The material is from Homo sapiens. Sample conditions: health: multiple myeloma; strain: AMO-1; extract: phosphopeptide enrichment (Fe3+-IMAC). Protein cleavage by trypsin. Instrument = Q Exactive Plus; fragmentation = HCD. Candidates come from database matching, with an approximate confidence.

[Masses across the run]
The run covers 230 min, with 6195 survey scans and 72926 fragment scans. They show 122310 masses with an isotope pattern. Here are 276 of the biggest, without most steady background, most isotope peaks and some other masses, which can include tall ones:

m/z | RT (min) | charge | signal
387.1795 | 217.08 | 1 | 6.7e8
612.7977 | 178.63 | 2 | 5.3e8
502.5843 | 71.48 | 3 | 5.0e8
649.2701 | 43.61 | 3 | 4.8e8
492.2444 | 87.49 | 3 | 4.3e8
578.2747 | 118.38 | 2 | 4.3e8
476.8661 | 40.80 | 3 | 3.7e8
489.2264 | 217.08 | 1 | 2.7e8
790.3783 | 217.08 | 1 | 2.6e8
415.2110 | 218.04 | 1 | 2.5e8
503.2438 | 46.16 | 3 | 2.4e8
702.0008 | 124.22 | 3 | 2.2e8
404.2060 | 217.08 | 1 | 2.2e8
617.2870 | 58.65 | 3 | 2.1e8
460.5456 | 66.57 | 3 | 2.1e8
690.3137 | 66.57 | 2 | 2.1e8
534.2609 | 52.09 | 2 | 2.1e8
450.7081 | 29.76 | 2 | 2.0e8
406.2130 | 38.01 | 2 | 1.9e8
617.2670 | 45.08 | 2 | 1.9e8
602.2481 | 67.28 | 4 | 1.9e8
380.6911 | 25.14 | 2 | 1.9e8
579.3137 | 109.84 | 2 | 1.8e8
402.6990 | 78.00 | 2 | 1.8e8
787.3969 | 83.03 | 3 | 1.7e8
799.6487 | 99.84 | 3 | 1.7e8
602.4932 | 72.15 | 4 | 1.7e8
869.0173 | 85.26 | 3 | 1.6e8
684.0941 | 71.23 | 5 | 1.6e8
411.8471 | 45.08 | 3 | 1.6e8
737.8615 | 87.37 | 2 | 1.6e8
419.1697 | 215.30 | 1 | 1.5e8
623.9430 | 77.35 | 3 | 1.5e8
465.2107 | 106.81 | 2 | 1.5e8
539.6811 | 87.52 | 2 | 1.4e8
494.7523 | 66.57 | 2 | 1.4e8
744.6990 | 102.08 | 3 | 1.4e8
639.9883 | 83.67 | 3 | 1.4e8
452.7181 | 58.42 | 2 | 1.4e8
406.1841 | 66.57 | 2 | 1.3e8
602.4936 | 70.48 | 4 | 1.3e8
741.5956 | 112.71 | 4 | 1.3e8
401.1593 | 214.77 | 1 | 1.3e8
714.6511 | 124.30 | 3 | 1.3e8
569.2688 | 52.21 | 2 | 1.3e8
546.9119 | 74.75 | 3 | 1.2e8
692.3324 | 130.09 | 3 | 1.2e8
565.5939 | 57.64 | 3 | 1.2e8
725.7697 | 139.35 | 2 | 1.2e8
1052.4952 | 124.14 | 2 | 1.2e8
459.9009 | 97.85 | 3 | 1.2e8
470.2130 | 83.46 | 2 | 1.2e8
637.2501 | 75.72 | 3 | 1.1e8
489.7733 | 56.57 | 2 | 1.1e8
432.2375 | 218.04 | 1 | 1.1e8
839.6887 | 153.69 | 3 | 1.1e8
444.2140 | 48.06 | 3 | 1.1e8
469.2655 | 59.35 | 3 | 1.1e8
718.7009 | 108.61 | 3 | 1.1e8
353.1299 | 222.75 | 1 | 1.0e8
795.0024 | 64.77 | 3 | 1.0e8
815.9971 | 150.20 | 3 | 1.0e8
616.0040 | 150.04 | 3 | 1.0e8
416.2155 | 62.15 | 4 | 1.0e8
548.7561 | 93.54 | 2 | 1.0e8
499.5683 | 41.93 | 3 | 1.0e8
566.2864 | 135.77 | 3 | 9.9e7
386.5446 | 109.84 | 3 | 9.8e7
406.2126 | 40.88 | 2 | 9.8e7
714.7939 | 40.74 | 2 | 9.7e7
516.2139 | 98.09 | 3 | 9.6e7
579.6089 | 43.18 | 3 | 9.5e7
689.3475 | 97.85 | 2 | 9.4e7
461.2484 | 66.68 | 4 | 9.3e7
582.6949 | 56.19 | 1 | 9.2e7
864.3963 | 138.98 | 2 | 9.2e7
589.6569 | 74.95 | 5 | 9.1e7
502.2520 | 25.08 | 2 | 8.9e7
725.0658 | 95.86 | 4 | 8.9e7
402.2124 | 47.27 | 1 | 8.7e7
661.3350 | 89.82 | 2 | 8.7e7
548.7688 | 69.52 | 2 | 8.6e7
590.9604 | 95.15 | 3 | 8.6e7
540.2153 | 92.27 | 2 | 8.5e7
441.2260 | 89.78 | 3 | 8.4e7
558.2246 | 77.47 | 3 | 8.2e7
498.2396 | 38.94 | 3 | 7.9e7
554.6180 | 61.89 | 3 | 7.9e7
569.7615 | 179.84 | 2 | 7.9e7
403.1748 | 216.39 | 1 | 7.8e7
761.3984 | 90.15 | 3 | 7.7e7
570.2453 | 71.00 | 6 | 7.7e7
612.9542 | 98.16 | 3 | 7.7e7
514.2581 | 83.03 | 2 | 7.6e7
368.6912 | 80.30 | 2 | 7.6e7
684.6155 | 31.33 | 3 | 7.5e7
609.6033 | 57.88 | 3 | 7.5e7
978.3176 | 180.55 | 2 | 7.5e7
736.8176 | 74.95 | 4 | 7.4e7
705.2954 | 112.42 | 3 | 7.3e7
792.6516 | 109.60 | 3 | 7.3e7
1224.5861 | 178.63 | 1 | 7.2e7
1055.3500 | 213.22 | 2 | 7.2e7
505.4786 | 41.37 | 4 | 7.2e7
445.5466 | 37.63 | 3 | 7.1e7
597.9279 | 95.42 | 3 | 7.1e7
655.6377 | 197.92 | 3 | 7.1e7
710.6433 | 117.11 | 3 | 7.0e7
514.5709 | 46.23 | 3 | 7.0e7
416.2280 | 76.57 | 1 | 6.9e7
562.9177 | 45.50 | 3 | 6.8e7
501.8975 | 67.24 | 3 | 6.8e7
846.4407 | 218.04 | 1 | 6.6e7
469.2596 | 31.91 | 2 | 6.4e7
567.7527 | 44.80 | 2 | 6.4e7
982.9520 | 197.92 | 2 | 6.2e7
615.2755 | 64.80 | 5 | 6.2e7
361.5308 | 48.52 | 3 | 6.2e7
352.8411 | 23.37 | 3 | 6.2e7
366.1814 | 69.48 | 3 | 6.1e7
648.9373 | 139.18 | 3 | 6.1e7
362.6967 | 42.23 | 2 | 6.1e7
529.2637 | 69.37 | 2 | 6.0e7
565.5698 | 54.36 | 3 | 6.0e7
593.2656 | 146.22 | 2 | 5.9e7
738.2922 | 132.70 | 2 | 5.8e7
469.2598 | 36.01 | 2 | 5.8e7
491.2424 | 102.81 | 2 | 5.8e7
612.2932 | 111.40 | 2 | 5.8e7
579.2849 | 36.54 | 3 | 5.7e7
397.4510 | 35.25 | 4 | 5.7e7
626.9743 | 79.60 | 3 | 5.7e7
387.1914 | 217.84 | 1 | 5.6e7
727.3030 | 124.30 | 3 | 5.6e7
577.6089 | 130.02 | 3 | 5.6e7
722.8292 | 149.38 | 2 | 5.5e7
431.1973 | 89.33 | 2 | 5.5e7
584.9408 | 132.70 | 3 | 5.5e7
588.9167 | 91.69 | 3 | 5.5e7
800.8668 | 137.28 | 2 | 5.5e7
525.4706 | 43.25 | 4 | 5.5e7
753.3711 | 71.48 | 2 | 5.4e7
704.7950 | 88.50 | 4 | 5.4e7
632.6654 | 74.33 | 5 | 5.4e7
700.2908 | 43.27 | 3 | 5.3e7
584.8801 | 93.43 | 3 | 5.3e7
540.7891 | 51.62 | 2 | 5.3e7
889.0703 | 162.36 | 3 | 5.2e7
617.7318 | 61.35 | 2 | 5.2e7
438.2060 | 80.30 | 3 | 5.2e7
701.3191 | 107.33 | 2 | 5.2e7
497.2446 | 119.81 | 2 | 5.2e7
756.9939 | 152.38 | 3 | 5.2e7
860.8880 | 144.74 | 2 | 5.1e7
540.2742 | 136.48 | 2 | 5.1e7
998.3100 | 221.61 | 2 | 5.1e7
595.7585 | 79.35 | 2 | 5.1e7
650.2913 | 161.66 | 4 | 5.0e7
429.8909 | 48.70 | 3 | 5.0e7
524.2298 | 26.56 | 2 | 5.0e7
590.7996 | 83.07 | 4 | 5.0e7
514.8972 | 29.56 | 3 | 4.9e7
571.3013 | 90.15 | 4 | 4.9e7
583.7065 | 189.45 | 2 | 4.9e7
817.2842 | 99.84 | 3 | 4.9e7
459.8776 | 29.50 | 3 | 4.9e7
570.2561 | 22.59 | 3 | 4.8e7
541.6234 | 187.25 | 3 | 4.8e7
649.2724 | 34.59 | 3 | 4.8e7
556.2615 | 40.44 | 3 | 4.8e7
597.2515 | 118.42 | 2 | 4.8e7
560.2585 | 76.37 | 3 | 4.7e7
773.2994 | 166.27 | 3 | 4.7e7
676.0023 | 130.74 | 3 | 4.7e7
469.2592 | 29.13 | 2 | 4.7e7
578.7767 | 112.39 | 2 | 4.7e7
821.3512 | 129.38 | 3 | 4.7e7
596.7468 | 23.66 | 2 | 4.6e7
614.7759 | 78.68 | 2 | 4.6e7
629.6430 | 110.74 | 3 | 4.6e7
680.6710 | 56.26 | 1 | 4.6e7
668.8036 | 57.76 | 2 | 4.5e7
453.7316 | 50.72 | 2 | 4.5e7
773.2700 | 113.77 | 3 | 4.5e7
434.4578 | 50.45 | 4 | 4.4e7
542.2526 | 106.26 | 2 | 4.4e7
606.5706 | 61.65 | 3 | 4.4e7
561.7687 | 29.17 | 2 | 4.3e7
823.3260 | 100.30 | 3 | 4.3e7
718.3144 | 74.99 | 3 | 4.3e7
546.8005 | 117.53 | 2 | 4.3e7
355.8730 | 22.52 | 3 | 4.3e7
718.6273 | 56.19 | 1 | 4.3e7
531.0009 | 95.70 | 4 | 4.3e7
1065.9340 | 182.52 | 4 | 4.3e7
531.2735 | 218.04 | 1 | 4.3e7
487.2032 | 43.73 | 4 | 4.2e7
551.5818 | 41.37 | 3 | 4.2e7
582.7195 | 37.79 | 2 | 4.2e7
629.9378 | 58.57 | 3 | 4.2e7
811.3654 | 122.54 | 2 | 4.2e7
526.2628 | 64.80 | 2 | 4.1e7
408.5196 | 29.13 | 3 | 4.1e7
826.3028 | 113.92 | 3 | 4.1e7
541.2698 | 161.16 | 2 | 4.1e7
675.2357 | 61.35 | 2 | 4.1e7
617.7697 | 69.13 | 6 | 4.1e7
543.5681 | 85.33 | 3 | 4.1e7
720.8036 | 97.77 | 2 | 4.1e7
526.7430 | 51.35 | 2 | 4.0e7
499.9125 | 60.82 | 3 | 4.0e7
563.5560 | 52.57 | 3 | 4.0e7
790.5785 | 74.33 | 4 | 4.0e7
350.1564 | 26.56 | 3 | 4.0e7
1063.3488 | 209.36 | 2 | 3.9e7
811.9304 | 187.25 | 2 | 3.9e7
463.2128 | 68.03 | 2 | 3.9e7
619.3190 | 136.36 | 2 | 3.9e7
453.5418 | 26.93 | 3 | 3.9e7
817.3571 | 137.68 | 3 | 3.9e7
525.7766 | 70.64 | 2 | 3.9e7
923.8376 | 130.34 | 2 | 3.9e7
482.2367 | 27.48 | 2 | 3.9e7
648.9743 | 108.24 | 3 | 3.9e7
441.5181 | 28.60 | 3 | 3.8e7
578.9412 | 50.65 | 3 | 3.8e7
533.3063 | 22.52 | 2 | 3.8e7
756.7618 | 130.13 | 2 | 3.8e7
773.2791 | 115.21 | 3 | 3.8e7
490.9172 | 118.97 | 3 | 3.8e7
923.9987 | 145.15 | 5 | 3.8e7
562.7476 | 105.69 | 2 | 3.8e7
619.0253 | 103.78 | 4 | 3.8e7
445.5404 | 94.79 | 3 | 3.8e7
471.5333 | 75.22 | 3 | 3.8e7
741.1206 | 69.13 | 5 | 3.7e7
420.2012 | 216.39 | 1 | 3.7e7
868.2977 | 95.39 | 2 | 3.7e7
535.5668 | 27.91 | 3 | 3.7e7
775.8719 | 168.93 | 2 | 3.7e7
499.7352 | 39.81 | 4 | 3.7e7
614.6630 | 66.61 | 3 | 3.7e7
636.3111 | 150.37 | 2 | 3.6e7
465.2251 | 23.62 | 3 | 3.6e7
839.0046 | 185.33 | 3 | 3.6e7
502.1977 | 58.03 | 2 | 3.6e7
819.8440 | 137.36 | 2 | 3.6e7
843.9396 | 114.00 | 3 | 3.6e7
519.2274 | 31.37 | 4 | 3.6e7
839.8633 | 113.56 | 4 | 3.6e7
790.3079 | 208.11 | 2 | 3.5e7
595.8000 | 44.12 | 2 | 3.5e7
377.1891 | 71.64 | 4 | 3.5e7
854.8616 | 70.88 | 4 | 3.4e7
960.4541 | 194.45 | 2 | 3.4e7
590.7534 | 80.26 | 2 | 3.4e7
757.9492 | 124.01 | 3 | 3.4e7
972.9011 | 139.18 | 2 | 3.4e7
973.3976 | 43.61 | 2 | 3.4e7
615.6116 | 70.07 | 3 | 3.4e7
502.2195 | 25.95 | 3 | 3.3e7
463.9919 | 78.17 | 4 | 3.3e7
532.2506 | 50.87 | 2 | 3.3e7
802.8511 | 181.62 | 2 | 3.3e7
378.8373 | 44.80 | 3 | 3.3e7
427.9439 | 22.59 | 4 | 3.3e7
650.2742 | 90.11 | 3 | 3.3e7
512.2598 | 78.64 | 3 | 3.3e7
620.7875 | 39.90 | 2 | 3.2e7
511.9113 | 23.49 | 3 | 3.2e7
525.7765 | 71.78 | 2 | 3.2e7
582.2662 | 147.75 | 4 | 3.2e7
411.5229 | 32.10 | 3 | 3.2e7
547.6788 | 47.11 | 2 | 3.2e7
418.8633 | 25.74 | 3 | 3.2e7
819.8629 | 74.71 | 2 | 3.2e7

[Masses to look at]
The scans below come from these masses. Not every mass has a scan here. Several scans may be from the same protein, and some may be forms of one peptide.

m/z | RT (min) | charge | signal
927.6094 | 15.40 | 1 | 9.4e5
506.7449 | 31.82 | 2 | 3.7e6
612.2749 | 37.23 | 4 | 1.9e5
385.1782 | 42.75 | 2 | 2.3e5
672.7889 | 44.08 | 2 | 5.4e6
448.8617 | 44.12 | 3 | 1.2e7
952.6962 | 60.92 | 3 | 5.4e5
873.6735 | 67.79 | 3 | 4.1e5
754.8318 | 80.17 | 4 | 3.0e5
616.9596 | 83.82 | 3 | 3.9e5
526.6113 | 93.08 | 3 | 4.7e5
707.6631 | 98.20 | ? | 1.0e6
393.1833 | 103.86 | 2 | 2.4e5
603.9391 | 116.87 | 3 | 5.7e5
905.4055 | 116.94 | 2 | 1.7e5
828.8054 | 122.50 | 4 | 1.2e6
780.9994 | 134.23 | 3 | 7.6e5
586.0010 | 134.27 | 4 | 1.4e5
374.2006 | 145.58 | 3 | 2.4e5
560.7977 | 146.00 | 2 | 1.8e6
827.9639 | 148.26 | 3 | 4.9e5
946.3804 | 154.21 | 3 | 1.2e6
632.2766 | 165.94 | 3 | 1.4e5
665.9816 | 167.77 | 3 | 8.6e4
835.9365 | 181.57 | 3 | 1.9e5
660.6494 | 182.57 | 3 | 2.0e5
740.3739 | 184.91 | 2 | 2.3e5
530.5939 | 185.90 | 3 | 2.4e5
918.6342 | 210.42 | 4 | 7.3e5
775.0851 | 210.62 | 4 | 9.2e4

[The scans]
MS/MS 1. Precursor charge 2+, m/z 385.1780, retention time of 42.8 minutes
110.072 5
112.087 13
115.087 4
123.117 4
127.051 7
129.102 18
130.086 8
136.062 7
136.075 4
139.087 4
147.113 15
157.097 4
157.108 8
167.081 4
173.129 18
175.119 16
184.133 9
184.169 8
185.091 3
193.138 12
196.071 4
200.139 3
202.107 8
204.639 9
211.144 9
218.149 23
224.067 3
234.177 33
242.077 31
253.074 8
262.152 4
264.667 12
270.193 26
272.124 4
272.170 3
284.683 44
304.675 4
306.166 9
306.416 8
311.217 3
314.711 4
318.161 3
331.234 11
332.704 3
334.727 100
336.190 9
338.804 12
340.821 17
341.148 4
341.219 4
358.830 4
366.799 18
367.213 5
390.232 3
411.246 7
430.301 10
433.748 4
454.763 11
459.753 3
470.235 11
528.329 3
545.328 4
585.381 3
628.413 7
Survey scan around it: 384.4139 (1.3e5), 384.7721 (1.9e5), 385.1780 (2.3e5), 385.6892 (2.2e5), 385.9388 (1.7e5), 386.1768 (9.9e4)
Fragment matches: 127.051 is b2-H3PO4, 129.102 is y1-H2O, 130.086 is y1-NH3, 147.113 is y1, 200.139 is y2-H2O, 218.149 is y2, 242.077 is b3-H3PO4, 331.234 is y3, 336.190 is parent-H3PO4++, 341.148 is b4-H3PO4, 430.301 is y4, 545.328 is y5
Assignment: S(ph)GDVLAK
ID confidence: very high
Alternatives: nothing close

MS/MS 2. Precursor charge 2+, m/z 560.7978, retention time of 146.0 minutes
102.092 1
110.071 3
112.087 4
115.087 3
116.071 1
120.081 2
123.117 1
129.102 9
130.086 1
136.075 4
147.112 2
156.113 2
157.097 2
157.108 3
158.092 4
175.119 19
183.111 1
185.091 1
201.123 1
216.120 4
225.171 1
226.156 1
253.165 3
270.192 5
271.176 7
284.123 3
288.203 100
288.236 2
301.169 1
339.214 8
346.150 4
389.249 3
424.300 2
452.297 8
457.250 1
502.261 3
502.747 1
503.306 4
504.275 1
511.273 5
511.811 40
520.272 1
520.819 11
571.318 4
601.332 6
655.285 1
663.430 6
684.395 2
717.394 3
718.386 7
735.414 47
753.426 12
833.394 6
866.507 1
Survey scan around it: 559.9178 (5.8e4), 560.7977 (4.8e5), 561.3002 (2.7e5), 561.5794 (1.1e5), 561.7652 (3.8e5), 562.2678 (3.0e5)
Fragment matches: 112.087 is Imm-R-NH3, 157.108 is y1-H2O, 158.092 is y1-NH3, 175.119 is y1, 253.165 is b2-NH3, 270.192 is b2, 271.176 is y2-NH3, 284.123 is internal PAD, 288.203 is y2, 339.214 is b3-H3PO4, 452.297 is b4-H3PO4, 511.811 is parent-H3PO4++, 571.318 is y5, 735.414 is b7-H3PO4, 753.426 is y7-H3PO4, 833.394 is b7, 866.507 is y8-H3PO4
Assignment: RLS(ph)LPADIR
ID confidence: very high
Alternatives: nothing close

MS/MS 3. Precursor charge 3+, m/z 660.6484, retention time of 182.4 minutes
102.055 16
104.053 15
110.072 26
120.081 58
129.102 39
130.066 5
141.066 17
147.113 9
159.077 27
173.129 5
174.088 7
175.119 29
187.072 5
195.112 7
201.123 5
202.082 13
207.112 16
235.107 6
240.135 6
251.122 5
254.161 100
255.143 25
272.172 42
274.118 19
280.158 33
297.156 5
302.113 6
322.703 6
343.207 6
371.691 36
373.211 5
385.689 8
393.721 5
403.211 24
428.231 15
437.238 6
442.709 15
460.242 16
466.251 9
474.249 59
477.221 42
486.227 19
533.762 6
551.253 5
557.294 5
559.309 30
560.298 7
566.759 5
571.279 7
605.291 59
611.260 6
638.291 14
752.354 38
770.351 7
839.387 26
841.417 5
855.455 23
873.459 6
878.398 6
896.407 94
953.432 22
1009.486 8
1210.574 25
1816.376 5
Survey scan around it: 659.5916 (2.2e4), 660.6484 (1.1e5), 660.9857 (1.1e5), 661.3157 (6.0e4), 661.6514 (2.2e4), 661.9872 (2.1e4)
Fragment matches: 104.053 is Imm-M, 110.072 is Imm-H, 120.081 is Imm-F, 173.129 is internal SL-CO, 175.119 is y1, 201.123 is internal SL, 202.082 is internal GGS, 207.112 is internal SF-CO, 235.107 is internal SF, 254.161 is b2, 255.143 is y2-NH3, 272.172 is y2, 280.158 is b5-H3PO4++, 373.211 is b3-H2O, 385.689 is b6++, 393.721 is b8-H3PO4++, 403.211 is y3, 437.238 is b9-H3PO4++, 442.709 is b8++, 460.242 is b4-H3PO4, 474.249 is y4, 477.221 is b9-H2O++, 486.227 is b9++, 533.762 is b10-H2O++, 559.309 is b5-H3PO4, 571.279 is b11++, 605.291 is y5, 752.354 is y6, 839.387 is y7, 873.459 is b9-H3PO4, 878.398 is y8-H2O, 896.407 is y8, 953.432 is b9-H2O, 1009.486 is y9, 1210.574 is y12
Assignment: RPHS(ph)VIGGSLGSFMAMPR
ID confidence: very high
Alternatives: nothing close

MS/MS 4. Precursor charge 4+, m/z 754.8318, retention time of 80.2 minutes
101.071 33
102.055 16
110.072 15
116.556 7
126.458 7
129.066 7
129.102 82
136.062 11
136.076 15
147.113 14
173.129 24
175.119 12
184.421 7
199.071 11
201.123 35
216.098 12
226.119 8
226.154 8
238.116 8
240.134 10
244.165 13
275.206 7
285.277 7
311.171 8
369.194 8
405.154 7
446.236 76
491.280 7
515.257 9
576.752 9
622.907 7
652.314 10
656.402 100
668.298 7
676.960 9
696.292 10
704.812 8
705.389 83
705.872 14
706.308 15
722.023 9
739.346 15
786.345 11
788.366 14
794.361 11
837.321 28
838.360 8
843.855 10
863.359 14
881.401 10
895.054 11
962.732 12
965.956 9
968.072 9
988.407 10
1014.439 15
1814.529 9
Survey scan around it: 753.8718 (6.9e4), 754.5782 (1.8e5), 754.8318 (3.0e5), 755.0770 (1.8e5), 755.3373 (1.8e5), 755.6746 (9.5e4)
Fragment matches: 101.071 is Imm-Q, 110.072 is Imm-H, 136.076 is Imm-Y, 173.129 is a2, 175.119 is y1, 201.123 is b2, 311.171 is b3-H2O, 446.236 is y4, 515.257 is y5-H3PO4, 576.752 is y10++, 652.314 is y6-H3PO4, 696.292 is y12-NH3++, 704.812 is y12++, 739.346 is y7-H3PO4, 786.345 is y13++, 837.321 is y7, 881.401 is y16-H3PO4++, 968.072 is y26+++, 988.407 is b9, 1014.439 is y18++
Assignment: LSQNSM(ox)HSSPASSNYQQTTISHS(ph)PSSR picked at isotope +1
ID confidence: high
Alternatives: nothing close

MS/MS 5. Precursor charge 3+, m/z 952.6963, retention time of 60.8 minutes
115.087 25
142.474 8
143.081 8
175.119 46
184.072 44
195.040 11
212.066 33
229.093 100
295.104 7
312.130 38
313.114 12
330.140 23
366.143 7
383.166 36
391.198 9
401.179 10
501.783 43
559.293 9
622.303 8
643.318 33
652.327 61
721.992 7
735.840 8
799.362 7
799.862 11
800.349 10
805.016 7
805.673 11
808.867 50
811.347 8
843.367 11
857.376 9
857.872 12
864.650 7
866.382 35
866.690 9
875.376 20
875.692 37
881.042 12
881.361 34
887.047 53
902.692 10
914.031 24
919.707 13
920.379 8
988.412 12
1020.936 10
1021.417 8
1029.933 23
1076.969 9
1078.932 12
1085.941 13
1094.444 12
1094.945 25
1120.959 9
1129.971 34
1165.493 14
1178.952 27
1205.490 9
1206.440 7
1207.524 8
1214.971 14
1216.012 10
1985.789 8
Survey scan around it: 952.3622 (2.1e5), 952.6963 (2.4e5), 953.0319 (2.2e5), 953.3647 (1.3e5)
Fragment matches: 115.087 is internal AA-CO, 143.081 is internal AA, 175.119 is y1, 212.066 is b2-NH3, 229.093 is b2, 312.130 is b3-H2O, 313.114 is b3-NH3, 330.140 is b3, 383.166 is b4-H2O, 401.179 is b4, 501.783 is y10++, 559.293 is y11++, 643.318 is y13-H2O++, 652.327 is y13++, 808.867 is y16-H3PO4++, 857.872 is y16++, 866.382 is y17-H3PO4++, 919.707 is parent-H3PO4+++, 988.412 is y19-H3PO4++, 1078.932 is y20-H3PO4++, 1178.952 is y22-H3PO4++
Assignment: NNTAAET(ph)EDDES(ph)DGEDRGGGTSGVRR picked at isotope +1
ID confidence: high
Alternatives: nothing close

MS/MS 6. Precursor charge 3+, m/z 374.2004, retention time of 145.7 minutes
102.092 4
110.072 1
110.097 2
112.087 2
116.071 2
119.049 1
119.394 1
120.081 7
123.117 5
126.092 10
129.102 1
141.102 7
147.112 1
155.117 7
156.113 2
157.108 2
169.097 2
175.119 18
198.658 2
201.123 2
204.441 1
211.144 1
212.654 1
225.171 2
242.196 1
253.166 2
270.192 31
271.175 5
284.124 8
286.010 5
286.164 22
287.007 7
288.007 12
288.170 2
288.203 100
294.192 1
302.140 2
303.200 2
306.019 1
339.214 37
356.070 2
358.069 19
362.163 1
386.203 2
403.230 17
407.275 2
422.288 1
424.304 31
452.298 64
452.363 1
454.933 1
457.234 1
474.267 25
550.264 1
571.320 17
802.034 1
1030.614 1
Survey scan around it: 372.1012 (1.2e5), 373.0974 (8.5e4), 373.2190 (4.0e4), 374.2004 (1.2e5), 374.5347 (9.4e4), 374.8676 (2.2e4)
The same neutral mass as scan 2, at another charge and at about the same time. The peaks in common include scan 2's b2, y1, y2 and y5.
Fragment matches: 112.087 is Imm-R-NH3, 141.102 is internal PA-CO, 157.108 is y1-H2O, 169.097 is internal PA, 175.119 is y1, 211.144 is internal LP, 242.196 is a2, 253.166 is b2-NH3, 270.192 is b2, 271.175 is y2-NH3, 284.124 is internal PAD, 286.164 is y5++, 288.203 is y2, 339.214 is b3-H3PO4, 386.203 is y3-NH3, 403.230 is y3, 452.298 is b4-H3PO4, 474.267 is y4, 571.320 is y5
Assignment: RLS(ph)LPADIR
ID confidence: very high
Alternatives: nothing close

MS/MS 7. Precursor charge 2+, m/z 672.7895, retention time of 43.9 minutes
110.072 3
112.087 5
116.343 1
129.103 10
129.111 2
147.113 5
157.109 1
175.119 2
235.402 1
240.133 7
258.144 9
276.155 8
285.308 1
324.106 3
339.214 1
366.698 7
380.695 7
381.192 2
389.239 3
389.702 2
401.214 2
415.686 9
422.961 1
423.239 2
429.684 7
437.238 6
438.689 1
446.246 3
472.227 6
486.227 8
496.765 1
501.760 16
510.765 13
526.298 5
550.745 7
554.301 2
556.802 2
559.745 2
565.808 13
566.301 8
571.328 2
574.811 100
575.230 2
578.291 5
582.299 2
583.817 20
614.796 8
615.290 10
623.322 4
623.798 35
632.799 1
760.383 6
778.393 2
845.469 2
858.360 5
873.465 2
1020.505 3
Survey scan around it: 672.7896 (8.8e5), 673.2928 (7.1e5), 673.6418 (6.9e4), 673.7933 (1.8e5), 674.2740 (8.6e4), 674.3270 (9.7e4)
Fragment matches: 110.072 is Imm-H, 112.087 is Imm-R-NH3, 129.103 is y1-H2O, 129.111 is a1, 147.113 is y1, 258.144 is y2-H2O, 276.155 is y2, 324.106 is b2, 339.214 is b3-H3PO4, 389.239 is y3, 429.684 is b7-H3PO4++, 486.227 is b8-H3PO4++, 526.298 is y4, 550.745 is b9-H3PO4++, 554.301 is b5-H3PO4, 623.798 is parent-H3PO4++, 858.360 is b7-H3PO4
Assignment: RS(ph)LTNS(ph)HLEK
ID confidence: high
Alternatives: RS(ph)LT(ph)NSHLEK - very low
These differ only in where the modification sits.

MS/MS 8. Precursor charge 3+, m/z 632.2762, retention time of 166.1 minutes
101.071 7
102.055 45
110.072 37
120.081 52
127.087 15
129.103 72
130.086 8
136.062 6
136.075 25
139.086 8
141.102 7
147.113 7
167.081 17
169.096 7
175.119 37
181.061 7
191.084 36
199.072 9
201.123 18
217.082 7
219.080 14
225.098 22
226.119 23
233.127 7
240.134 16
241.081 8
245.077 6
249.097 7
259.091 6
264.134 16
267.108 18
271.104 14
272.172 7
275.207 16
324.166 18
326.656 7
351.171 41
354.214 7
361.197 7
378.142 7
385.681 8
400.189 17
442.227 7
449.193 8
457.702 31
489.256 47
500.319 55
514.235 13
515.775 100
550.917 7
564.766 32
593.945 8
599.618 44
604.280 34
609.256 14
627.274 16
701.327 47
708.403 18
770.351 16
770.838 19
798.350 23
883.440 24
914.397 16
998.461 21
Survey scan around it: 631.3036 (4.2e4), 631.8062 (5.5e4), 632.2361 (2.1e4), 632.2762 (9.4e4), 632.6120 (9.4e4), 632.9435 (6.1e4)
Fragment matches: 101.071 is Imm-Q, 102.055 is Imm-E, 110.072 is Imm-H, 175.119 is y1, 240.134 is b2-NH3, 241.081 is internal EE-H2O, 249.097 is internal HE-H2O, 259.091 is internal EE, 267.108 is internal HE, 326.656 is b5++, 351.171 is y5++, 361.197 is y2, 378.142 is internal LS(ph)P, 385.681 is y6-H3PO4++, 400.189 is b6++, 442.227 is y7-H3PO4++, 449.193 is b7-NH3++, 457.702 is b7++, 489.256 is y3, 599.618 is parent-H3PO4+++, 604.280 is y4, 770.351 is y6-H3PO4, 770.838 is y12-H3PO4++, 883.440 is y7-H3PO4, 914.397 is b7, 998.461 is y8-H3PO4
Assignment: KQHEEFDLS(ph)PDQWR
ID confidence: very high
Alternatives: nothing close

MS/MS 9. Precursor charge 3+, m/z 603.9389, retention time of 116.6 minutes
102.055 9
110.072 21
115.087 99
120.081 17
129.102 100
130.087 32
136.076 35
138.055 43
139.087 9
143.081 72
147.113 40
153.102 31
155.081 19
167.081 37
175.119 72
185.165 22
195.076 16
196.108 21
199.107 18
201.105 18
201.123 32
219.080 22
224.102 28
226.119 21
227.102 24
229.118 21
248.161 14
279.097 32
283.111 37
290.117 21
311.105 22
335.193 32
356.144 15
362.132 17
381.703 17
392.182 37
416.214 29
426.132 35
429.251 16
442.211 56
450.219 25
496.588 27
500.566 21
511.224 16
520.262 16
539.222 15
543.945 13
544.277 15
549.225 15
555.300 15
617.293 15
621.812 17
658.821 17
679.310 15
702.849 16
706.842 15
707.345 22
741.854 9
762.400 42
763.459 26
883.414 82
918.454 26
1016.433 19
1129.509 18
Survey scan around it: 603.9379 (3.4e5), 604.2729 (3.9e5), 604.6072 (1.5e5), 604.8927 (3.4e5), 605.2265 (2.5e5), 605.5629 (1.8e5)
Fragment matches: 115.087 is a2, 129.102 is y1-H2O, 130.087 is y1-NH3, 136.076 is Imm-Y, 143.081 is b2, 147.113 is y1, 226.119 is b3-CH4SO, 248.161 is y2, 290.117 is b3, 335.193 is y3, 381.703 is y7++, 392.182 is internal YDI, 416.214 is y8-H3PO4++, 426.132 is internal M(ox)YD, 450.219 is y4, 617.293 is b6-CH4SO, 679.310 is y12++, 762.400 is y7, 918.454 is y9-H3PO4, 1016.433 is y9, 1129.509 is y10
Assignment: AAM(ox)YDIISS(ph)PSKDSTK
ID confidence: high
Alternatives: nothing close

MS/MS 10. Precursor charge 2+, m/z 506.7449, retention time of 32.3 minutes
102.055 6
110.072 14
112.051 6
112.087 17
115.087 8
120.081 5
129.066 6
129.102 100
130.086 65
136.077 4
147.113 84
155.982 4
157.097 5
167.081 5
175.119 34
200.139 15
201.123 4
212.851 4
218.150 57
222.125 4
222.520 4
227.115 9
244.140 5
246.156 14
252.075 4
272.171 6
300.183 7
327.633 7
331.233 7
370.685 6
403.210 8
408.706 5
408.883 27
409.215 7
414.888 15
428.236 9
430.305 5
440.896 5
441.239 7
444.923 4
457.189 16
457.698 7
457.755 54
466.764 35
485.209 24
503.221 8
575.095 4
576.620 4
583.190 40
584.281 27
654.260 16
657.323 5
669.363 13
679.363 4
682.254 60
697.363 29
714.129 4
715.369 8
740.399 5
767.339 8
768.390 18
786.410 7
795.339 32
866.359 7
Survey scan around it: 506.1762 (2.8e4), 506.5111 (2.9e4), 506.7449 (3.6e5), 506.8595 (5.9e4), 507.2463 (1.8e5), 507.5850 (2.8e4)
Against scan 1, the neutral mass is about 243.13 Da heavier. Recurring here: that scan's y1, y2, y3 and y4.
Fragment matches: 112.087 is Imm-R-NH3, 129.102 is y1-H2O, 130.086 is y1-NH3, 147.113 is y1, 200.139 is y2-H2O, 201.123 is y2-NH3, 218.150 is y2, 227.115 is b2-NH3, 244.140 is b2, 331.233 is y3, 430.305 is y4, 457.755 is parent-H3PO4++, 485.209 is b5-H3PO4, 583.190 is b5, 584.281 is b6-H3PO4, 654.260 is a6, 682.254 is b6, 697.363 is b7-H3PO4, 795.339 is b7
Assignment: SRS(ph)GDVLAK
ID confidence: very high
Alternatives: nothing close

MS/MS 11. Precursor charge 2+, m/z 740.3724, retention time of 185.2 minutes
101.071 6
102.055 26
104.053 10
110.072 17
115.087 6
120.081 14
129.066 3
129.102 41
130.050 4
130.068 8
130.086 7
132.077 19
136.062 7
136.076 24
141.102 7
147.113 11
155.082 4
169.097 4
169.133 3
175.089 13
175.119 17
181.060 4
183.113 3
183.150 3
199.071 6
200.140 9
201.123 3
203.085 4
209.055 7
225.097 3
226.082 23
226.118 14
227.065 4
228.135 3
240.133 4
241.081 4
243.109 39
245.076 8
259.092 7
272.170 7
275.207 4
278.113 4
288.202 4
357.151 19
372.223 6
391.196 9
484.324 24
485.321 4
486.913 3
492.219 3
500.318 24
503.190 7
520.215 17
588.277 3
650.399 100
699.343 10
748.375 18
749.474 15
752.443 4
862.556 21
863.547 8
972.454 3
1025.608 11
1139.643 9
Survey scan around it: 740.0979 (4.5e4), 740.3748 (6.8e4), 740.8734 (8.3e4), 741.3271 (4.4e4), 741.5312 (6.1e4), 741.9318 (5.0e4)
Fragment matches: 101.071 is Imm-Q, 136.076 is Imm-Y, 175.119 is y1, 225.097 is b2-H2O, 226.082 is b2-NH3, 243.109 is b2, 278.113 is internal NY, 288.202 is y2, 357.151 is b3, 391.196 is internal NYL, 484.324 is y4, 492.219 is a4, 503.190 is b4-NH3, 520.215 is b4, 650.399 is y6-H3PO4, 748.375 is y6, 862.556 is y8-H3PO4, 1025.608 is y9-H3PO4
Assignment: NQNYLVPS(ph)PVLR
ID confidence: very high
Alternatives: nothing close

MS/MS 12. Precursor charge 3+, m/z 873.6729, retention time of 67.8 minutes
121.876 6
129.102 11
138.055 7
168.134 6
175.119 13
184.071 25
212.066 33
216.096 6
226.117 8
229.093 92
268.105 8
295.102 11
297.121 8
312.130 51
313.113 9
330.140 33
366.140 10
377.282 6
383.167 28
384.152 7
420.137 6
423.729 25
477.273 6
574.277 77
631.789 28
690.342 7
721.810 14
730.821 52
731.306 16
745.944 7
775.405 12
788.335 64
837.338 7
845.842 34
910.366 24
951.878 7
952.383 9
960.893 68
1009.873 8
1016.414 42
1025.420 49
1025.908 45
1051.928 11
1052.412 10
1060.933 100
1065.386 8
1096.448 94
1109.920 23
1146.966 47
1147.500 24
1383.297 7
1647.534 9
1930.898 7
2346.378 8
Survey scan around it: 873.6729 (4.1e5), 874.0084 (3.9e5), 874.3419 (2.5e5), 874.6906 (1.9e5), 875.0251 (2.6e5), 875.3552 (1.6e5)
Fragment matches: 175.119 is y1, 212.066 is b2-NH3, 216.096 is internal NT, 229.093 is b2, 312.130 is b3-H2O, 313.113 is b3-NH3, 330.140 is b3, 383.167 is b4-H2O, 384.152 is b4-NH3, 423.729 is y9++, 574.277 is y12++, 631.789 is y13++, 730.821 is y15-H3PO4++, 788.335 is y16-H3PO4++, 845.842 is y17-H3PO4++, 910.366 is y18-H3PO4++, 960.893 is y19-H3PO4++, 1009.873 is y19++, 1025.420 is y20-H3PO4++, 1052.412 is b21-H3PO4++, 1060.933 is y21-H3PO4++, 1065.386 is y20-H2O++, 1096.448 is y22-H3PO4++, 1109.920 is y21++, 1146.966 is y23-H3PO4++
Assignment: NNTAAETEDDES(ph)DGEDRGGGTSGVR
ID confidence: very high
Alternatives: nothing close

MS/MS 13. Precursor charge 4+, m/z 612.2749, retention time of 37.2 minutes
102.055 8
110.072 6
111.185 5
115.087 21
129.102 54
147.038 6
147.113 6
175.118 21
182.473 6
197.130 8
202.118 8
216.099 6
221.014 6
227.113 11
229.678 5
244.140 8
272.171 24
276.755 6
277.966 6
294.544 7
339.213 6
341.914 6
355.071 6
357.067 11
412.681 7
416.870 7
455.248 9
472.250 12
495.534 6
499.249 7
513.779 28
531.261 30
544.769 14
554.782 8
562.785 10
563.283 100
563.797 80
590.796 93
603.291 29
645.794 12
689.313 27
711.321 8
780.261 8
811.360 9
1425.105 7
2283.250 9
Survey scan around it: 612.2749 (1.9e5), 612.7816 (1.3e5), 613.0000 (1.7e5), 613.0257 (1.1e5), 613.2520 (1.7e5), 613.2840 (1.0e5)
Fragment matches: 102.055 is Imm-E, 175.118 is y1, 272.171 is y2, 412.681 is b7++, 544.769 is y9++, 645.794 is y11++, 689.313 is y12++
Assignment: KSS(ph)PSKENESSDSEEEVSRPR picked at isotope +2
ID confidence: low
Alternatives: KSSPS(ph)KENESSDSEEEVSRPR picked at isotope +2 - very low; KS(ph)SPSKENESSDSEEEVSRPR picked at isotope +2 - very low
These differ only in where the modification sits.

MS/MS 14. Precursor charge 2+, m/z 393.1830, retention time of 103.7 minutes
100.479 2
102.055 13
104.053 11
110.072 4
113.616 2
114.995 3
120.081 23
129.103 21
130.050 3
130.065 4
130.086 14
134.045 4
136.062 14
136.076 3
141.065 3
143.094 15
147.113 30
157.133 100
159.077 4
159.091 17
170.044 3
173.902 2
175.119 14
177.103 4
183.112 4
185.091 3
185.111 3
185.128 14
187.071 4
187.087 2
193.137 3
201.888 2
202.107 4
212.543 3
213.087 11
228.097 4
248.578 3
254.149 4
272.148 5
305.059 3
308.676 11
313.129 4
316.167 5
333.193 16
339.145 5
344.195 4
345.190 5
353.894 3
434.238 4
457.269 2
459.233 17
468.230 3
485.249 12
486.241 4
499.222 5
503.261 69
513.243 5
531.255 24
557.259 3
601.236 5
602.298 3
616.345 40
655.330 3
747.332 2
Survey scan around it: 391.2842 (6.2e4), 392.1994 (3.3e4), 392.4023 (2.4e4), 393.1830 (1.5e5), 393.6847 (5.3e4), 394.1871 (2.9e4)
Fragment matches: 141.065 is internal AS-H2O, 157.133 is a2, 159.077 is internal AS, 175.119 is y1, 185.128 is b2, 254.149 is b3-H3PO4, 308.676 is y6-H3PO4++, 316.167 is y3-NH3, 333.193 is y3, 344.195 is parent-H3PO4++, 434.238 is y4, 503.261 is y5-H3PO4, 601.236 is y5, 616.345 is y6-H3PO4
Assignment: ALS(ph)TASR
ID confidence: high
Alternatives: nothing close

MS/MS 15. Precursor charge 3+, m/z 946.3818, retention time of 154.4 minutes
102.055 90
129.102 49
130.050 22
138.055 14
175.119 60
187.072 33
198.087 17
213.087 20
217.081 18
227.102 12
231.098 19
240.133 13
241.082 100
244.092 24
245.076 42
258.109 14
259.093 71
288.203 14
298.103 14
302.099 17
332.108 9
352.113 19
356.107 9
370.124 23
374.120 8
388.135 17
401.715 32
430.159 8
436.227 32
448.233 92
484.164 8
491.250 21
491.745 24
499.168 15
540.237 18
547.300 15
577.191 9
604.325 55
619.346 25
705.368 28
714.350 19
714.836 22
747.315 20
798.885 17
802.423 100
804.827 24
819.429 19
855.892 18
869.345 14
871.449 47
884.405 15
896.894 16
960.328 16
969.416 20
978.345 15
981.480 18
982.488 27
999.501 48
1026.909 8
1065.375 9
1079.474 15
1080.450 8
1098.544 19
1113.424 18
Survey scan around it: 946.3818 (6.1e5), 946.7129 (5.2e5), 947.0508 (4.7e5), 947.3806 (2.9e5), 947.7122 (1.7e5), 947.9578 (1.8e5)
Fragment matches: 102.055 is Imm-E, 175.119 is y1, 288.203 is y2, 302.099 is internal DGE, 332.108 is internal ESD, 401.715 is y7++, 436.227 is y8-H3PO4++, 448.233 is y3, 540.237 is y9-H2O++, 547.300 is y4, 577.191 is b6, 604.325 is y5, 705.368 is y6, 802.423 is y7, 871.449 is y8-H3PO4, 960.328 is b10-H2O, 969.416 is y8, 978.345 is b10, 999.501 is y9-H3PO4, 1065.375 is b11, 1079.474 is y9-H2O, 1080.450 is y9-NH3
Assignment: MGSDGESDQASGTSSDEVQS(ph)PTGVC(cam)LR
ID confidence: high
Alternatives: nothing close

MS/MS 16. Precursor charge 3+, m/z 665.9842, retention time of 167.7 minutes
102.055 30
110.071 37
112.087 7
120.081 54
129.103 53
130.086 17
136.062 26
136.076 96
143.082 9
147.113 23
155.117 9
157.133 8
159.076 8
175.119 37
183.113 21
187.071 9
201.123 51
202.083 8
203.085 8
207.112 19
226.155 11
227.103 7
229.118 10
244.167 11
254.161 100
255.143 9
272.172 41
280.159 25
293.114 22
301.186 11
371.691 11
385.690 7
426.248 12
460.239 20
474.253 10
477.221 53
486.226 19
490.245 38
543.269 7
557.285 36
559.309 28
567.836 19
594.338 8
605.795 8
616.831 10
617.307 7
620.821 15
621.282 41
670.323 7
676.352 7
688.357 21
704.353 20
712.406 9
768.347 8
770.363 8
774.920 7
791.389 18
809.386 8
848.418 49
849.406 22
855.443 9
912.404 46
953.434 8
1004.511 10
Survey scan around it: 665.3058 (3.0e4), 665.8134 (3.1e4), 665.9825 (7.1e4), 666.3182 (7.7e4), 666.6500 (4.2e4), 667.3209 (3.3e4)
Against scan 3, this peptide measures about 16.01 Da heavier. Shared peaks include that scan's b2, b6++, b9++, y1 and y2. Moved by the same mass: that scan's y4 to 490.245, y6 to 768.347, y8 to 912.404.
Fragment matches: 110.071 is Imm-H, 112.087 is Imm-R-NH3, 120.081 is Imm-F, 175.119 is y1, 183.113 is internal SL-H2O, 201.123 is internal SL, 202.083 is internal GGS, 203.085 is internal MA, 254.161 is b2, 255.143 is y2-NH3, 272.172 is y2, 280.159 is b5-H3PO4++, 385.690 is b6++, 426.248 is y4-CH4SO, 460.239 is b4-H3PO4, 477.221 is b9-H2O++, 486.226 is b9++, 490.245 is y4, 557.285 is y5-CH4SO, 559.309 is b5-H3PO4, 605.795 is b12-H2O++, 621.282 is y5, 670.323 is y13++, 704.353 is y6-CH4SO, 768.347 is y6, 770.363 is b6, 791.389 is y7-CH4SO, 809.386 is b7-H2O, 912.404 is y8, 953.434 is b9-H2O
Assignment: RPHS(ph)VIGGSLGSFMAM(ox)PR
ID confidence: moderate
Alternatives: RPHS(ph)VIGGSLGSFM(ox)AMPR - very low
These differ only in where the modification sits.

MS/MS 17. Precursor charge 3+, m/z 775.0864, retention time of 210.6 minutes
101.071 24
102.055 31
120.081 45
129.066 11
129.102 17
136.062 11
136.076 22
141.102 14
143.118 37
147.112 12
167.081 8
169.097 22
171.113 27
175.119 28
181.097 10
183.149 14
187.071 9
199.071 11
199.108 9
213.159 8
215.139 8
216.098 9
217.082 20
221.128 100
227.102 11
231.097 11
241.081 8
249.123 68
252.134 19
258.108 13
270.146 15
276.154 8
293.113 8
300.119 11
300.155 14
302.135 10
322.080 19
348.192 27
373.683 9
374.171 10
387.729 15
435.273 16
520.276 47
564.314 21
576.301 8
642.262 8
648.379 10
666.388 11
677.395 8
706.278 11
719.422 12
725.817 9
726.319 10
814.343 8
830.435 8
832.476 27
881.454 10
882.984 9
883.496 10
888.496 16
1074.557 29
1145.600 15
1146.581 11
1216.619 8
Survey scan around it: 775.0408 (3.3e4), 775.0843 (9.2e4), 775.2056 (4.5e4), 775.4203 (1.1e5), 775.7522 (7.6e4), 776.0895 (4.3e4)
Fragment matches: 101.071 is Imm-Q, 102.055 is Imm-E, 120.081 is Imm-F, 129.102 is y1-H2O, 147.112 is y1, 221.128 is a2, 249.123 is b2, 276.154 is y2, 322.080 is internal S(ph)PG, 348.192 is b3, 374.171 is internal PFE, 520.276 is y4, 719.422 is y13-H3PO4++, 832.476 is y15-H3PO4++, 881.454 is y15++, 883.496 is b8-H2O
Assignment: TFVLTPELS(ph)PGKLQVLPFEK
ID confidence: high
Alternatives: nothing close

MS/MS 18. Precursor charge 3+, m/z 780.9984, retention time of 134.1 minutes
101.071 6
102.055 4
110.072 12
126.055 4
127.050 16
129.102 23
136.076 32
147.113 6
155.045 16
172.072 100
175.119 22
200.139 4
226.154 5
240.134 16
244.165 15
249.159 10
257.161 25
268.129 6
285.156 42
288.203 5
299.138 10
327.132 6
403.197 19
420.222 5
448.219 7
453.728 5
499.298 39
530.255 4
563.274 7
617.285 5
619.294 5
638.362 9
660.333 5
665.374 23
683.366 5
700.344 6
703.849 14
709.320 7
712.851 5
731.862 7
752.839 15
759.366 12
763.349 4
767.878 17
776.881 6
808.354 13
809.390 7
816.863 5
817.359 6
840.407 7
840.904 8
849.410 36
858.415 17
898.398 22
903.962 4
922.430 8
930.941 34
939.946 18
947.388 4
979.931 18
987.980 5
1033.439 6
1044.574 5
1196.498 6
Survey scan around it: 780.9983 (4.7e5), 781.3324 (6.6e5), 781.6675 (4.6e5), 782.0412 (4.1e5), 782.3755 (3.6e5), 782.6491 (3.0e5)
Fragment matches: 101.071 is Imm-Q, 102.055 is Imm-E, 110.072 is Imm-H, 136.076 is Imm-Y, 155.045 is b2-NH3, 172.072 is b2, 175.119 is y1, 257.161 is a3, 268.129 is b3-NH3, 285.156 is b3, 288.203 is y2, 299.138 is internal YY-CO, 327.132 is internal YY, 420.222 is a4, 448.219 is b4, 499.298 is y4, 563.274 is y9-H3PO4++, 665.374 is y6-H3PO4, 709.320 is y11-H3PO4++, 752.839 is y12-H3PO4++, 763.349 is y6, 816.863 is y13-H3PO4++, 817.359 is y13-H3PO4++ iso1, 898.398 is y14-H3PO4++, 947.388 is y14++, 979.931 is y15-H3PO4++
Assignment: GNIYYQSYEHRS(ph)PS(ph)PNIR
ID confidence: very high
Alternatives: nothing close

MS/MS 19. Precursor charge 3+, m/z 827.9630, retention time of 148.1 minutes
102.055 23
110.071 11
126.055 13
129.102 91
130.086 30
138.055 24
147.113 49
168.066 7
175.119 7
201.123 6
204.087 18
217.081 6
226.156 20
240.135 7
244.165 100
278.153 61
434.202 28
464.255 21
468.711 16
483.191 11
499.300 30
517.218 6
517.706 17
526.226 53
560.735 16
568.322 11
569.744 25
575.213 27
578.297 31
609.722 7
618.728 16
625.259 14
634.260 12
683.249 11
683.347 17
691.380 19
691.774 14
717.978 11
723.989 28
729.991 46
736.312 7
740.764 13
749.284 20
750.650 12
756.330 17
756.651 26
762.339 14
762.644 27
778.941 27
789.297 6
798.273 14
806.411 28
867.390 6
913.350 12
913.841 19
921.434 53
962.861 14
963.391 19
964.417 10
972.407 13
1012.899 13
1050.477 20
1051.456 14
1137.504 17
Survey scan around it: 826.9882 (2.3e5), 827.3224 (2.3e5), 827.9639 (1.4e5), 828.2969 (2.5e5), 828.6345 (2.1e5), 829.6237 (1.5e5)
Fragment matches: 102.055 is Imm-E, 129.102 is y1-H2O, 130.086 is y1-NH3, 147.113 is y1, 278.153 is y2, 464.255 is y4, 483.191 is b8-H3PO4++, 499.300 is b4, 568.322 is b5-H3PO4, 578.297 is y5, 683.347 is b6-H3PO4, 691.380 is y6, 806.411 is y7, 921.434 is y8, 1050.477 is y9, 1137.504 is y10
Assignment: KRVDS(ph)DS(ph)DS(ph)DSEDDINSVMK
ID confidence: high
Alternatives: KRVDS(ph)DS(ph)DSDS(ph)EDDINSVMK - very low
These differ only in where the modification sits.

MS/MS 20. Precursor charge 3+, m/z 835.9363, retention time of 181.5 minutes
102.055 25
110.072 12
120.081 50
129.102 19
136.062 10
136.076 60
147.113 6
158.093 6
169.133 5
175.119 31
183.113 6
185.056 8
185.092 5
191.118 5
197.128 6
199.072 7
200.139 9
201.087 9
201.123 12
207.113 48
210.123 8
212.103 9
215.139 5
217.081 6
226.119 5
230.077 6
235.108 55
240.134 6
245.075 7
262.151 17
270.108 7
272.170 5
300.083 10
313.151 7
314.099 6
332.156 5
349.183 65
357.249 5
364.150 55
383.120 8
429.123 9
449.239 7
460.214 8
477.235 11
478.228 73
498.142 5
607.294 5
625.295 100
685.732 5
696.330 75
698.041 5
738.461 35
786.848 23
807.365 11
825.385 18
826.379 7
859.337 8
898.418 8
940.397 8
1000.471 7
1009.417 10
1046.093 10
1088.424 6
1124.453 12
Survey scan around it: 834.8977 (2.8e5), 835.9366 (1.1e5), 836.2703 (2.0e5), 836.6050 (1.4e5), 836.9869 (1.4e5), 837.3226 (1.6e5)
Fragment matches: 102.055 is Imm-E, 120.081 is Imm-F, 136.076 is Imm-Y, 158.093 is y1-NH3, 175.119 is y1, 199.072 is internal ES-H2O, 201.087 is internal AE, 207.113 is a2, 217.081 is internal ES, 230.077 is internal DN, 235.108 is b2, 245.075 is internal DE, 262.151 is y2, 313.151 is y5++, 332.156 is y3-NH3, 349.183 is y3, 364.150 is b3, 449.239 is a4, 460.214 is y4-H2O, 477.235 is b4, 478.228 is y4, 625.295 is y5, 696.330 is y6, 807.365 is y7-H2O, 940.397 is y8, 1009.417 is y9-H3PO4, 1124.453 is y10-H3PO4
Assignment: YAEIS(ph)S(ph)DEDNDS(ph)DEAFESSR
ID confidence: high
Alternatives: nothing close

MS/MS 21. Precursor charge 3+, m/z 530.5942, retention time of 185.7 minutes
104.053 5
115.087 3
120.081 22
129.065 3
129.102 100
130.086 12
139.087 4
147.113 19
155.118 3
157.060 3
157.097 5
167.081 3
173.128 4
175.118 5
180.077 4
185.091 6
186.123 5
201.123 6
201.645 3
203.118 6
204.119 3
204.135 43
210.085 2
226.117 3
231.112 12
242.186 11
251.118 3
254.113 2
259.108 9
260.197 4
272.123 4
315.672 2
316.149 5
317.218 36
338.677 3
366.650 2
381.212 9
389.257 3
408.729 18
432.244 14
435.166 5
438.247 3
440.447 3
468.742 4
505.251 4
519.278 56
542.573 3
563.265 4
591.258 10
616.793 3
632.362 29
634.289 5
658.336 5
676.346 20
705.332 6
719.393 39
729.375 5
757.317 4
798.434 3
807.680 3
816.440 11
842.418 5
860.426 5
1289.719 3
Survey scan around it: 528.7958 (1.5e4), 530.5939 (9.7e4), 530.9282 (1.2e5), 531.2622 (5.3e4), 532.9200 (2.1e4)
Fragment matches: 104.053 is Imm-M, 120.081 is Imm-F, 129.102 is y1-H2O, 130.086 is y1-NH3, 147.113 is y1, 157.097 is internal SP-CO, 167.081 is internal SP-H2O, 173.128 is internal SL-CO, 185.091 is internal SP, 186.123 is b3-H2O++, 201.123 is internal SL, 204.135 is y2, 242.186 is b2, 254.113 is internal SPS-H2O, 272.123 is internal SPS, 316.149 is internal LSD, 317.218 is y3, 338.677 is b6-H3PO4++, 389.257 is b3, 408.729 is y8++, 432.244 is y4, 519.278 is y5, 632.362 is y6, 676.346 is b6-H3PO4, 719.393 is y7, 798.434 is y8-H2O, 816.440 is y8, 860.426 is b8-H3PO4
Assignment: LKFMS(ph)SPSLSDLGK
ID confidence: moderate
Alternatives: LKFMSS(ph)PSLSDLGK - very low
These differ only in where the modification sits.

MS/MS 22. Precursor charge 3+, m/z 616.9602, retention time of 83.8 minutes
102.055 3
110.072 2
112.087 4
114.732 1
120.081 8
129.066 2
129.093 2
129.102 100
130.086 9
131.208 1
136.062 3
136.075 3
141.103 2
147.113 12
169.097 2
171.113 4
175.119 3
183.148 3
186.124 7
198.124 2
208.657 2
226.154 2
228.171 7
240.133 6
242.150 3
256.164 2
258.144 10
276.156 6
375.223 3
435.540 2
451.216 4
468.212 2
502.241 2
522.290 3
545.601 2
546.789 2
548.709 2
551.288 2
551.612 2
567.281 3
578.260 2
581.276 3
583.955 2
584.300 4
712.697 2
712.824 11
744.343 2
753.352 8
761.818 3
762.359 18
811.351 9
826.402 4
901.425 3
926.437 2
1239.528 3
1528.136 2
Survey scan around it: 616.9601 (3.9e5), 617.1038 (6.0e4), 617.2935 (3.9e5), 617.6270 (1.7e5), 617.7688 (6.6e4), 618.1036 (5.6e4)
Fragment matches: 102.055 is Imm-E, 120.081 is Imm-F, 129.102 is y1-H2O, 130.086 is y1-NH3, 147.113 is y1, 228.171 is b2, 258.144 is y2-H2O, 276.156 is y2, 375.223 is y3, 522.290 is y4, 584.300 is parent-H3PO4+++, 712.824 is y13-H3PO4++, 761.818 is y13++, 762.359 is y14-H3PO4++, 811.351 is y14++, 826.402 is y15-H3PO4++, 926.437 is y8, 1239.528 is y11-H3PO4
Assignment: VKVGKEDS(ph)SSTEFVEK
ID confidence: low
Alternatives: VKVGKEDSSS(ph)TEFVEK - very low; VKVGKEDSS(ph)STEFVEK - very low; VKVGKEDSSST(ph)EFVEK - very low
These differ only in where the modification sits.

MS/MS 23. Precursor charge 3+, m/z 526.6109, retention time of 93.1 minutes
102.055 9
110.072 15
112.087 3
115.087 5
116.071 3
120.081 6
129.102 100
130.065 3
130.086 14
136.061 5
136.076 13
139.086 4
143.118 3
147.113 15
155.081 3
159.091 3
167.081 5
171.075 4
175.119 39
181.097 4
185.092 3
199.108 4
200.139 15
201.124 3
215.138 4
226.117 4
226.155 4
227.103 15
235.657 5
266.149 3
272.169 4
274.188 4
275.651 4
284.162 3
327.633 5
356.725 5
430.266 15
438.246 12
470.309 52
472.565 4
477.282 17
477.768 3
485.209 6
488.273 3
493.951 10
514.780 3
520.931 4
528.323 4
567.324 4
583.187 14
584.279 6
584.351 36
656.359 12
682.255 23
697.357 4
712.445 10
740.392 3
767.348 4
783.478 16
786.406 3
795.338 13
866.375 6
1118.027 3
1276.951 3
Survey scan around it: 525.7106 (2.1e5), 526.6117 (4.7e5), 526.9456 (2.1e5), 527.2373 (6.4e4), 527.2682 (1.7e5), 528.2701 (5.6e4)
Compared with scan 10, the neutral mass is about 565.34 Da heavier. The peaks in common include scan 10's b5, b6 and b7. Shifted by that mass: that scan's y1 to 712.445 (y6 here), y2 to 783.478 (y7 here).
Fragment matches: 112.087 is Imm-R-NH3, 175.119 is y1, 200.139 is internal AK, 235.657 is y4++, 274.188 is y2, 284.162 is y5-NH3++, 356.725 is y6++, 470.309 is y4, 485.209 is b5-H3PO4, 493.951 is parent-H3PO4+++, 520.931 is parent-NH3+++, 567.324 is y5-NH3, 583.187 is b5, 584.279 is b6-H3PO4, 584.351 is y5, 682.255 is b6, 697.357 is b7-H3PO4, 712.445 is y6, 767.348 is a7, 783.478 is y7, 795.338 is b7, 866.375 is b8
Assignment: S(ph)RSGDVLAKNPVVR
ID confidence: low
Alternatives: SRS(ph)GDVLAKNPVVR - low
These differ only in where the modification sits.

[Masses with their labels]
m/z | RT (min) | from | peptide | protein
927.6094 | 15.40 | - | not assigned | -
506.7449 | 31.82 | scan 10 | SRS(ph)GDVLAK | PRR5
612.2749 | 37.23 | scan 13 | KSS(ph)PSKENESSDSEEEVSRPR picked at isotope +2 (site uncertain) | NIPBL
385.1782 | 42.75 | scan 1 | S(ph)GDVLAK | PRR5 (or a close relative)
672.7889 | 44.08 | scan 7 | RS(ph)LTNS(ph)HLEK (site uncertain) | SLC38A1
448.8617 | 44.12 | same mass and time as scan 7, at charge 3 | RS(ph)LTNS(ph)HLEK (site uncertain) | SLC38A1
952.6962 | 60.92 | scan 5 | NNTAAET(ph)EDDES(ph)DGEDRGGGTSGVRR picked at isotope +1 | a variant or close relative of NIPBL
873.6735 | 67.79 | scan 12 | NNTAAETEDDES(ph)DGEDRGGGTSGVR | a variant or close relative of NIPBL
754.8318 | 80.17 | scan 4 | LSQNSM(ox)HSSPASSNYQQTTISHS(ph)PSSR picked at isotope +1 | NIPBL
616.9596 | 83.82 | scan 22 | VKVGKEDS(ph)SSTEFVEK (site uncertain) | SNX2
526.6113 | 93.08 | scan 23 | S(ph)RSGDVLAKNPVVR (site uncertain) | PRR5
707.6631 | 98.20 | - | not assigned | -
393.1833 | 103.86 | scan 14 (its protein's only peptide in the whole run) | ALS(ph)TASR | SEMA5B (rests on one peptide)
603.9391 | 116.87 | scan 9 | AAM(ox)YDIISS(ph)PSKDSTK | NIPBL
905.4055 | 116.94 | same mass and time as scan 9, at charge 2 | AAM(ox)YDIISS(ph)PSKDSTK | NIPBL
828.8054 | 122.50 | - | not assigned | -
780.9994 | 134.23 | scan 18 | GNIYYQSYEHRS(ph)PS(ph)PNIR | BCLAF3
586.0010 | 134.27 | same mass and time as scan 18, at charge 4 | GNIYYQSYEHRS(ph)PS(ph)PNIR | BCLAF3
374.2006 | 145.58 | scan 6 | RLS(ph)LPADIR | CDK17 (or a close relative)
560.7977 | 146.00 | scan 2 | RLS(ph)LPADIR | CDK17 (or a close relative)
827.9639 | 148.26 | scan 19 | KRVDS(ph)DS(ph)DS(ph)DSEDDINSVMK (site uncertain) | NIPBL
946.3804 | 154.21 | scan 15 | MGSDGESDQASGTSSDEVQS(ph)PTGVC(cam)LR | CDK17
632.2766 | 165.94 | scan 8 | KQHEEFDLS(ph)PDQWR | SMG6
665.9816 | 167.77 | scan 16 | RPHS(ph)VIGGSLGSFMAM(ox)PR (site uncertain) | CDK17
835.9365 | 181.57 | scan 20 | YAEIS(ph)S(ph)DEDNDS(ph)DEAFESSR | NIPBL
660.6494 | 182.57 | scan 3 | RPHS(ph)VIGGSLGSFMAMPR | CDK17
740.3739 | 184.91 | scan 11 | NQNYLVPS(ph)PVLR | ZNF639
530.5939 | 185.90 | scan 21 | LKFMS(ph)SPSLSDLGK (site uncertain) | PRR5
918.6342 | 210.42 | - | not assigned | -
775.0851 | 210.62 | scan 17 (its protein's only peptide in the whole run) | TFVLTPELS(ph)PGKLQVLPFEK | MTBP (rests on one peptide)

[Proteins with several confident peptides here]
- Scans 1, 10, 21 and 23: 4 peptides of Proline-rich protein 5 (PRR5, P85299). These scans cover residues 7-20 and 238-251 of its 388 residues. 1 of the peptides could also come from a close relative.
- Scans 2, 3, 6, 15 and 16: 3 peptides of Cyclin-dependent kinase 17 (CDK17, Q00537). These scans cover residues 72-89, 103-129 and 144-152 of its 523 residues. 1 of the peptides could also come from a close relative.
- Scans 4, 5, 9, 12, 13, 19 and 20: 7 peptides of Nipped-B-like protein (NIPBL, Q6KC79) or of its close relatives.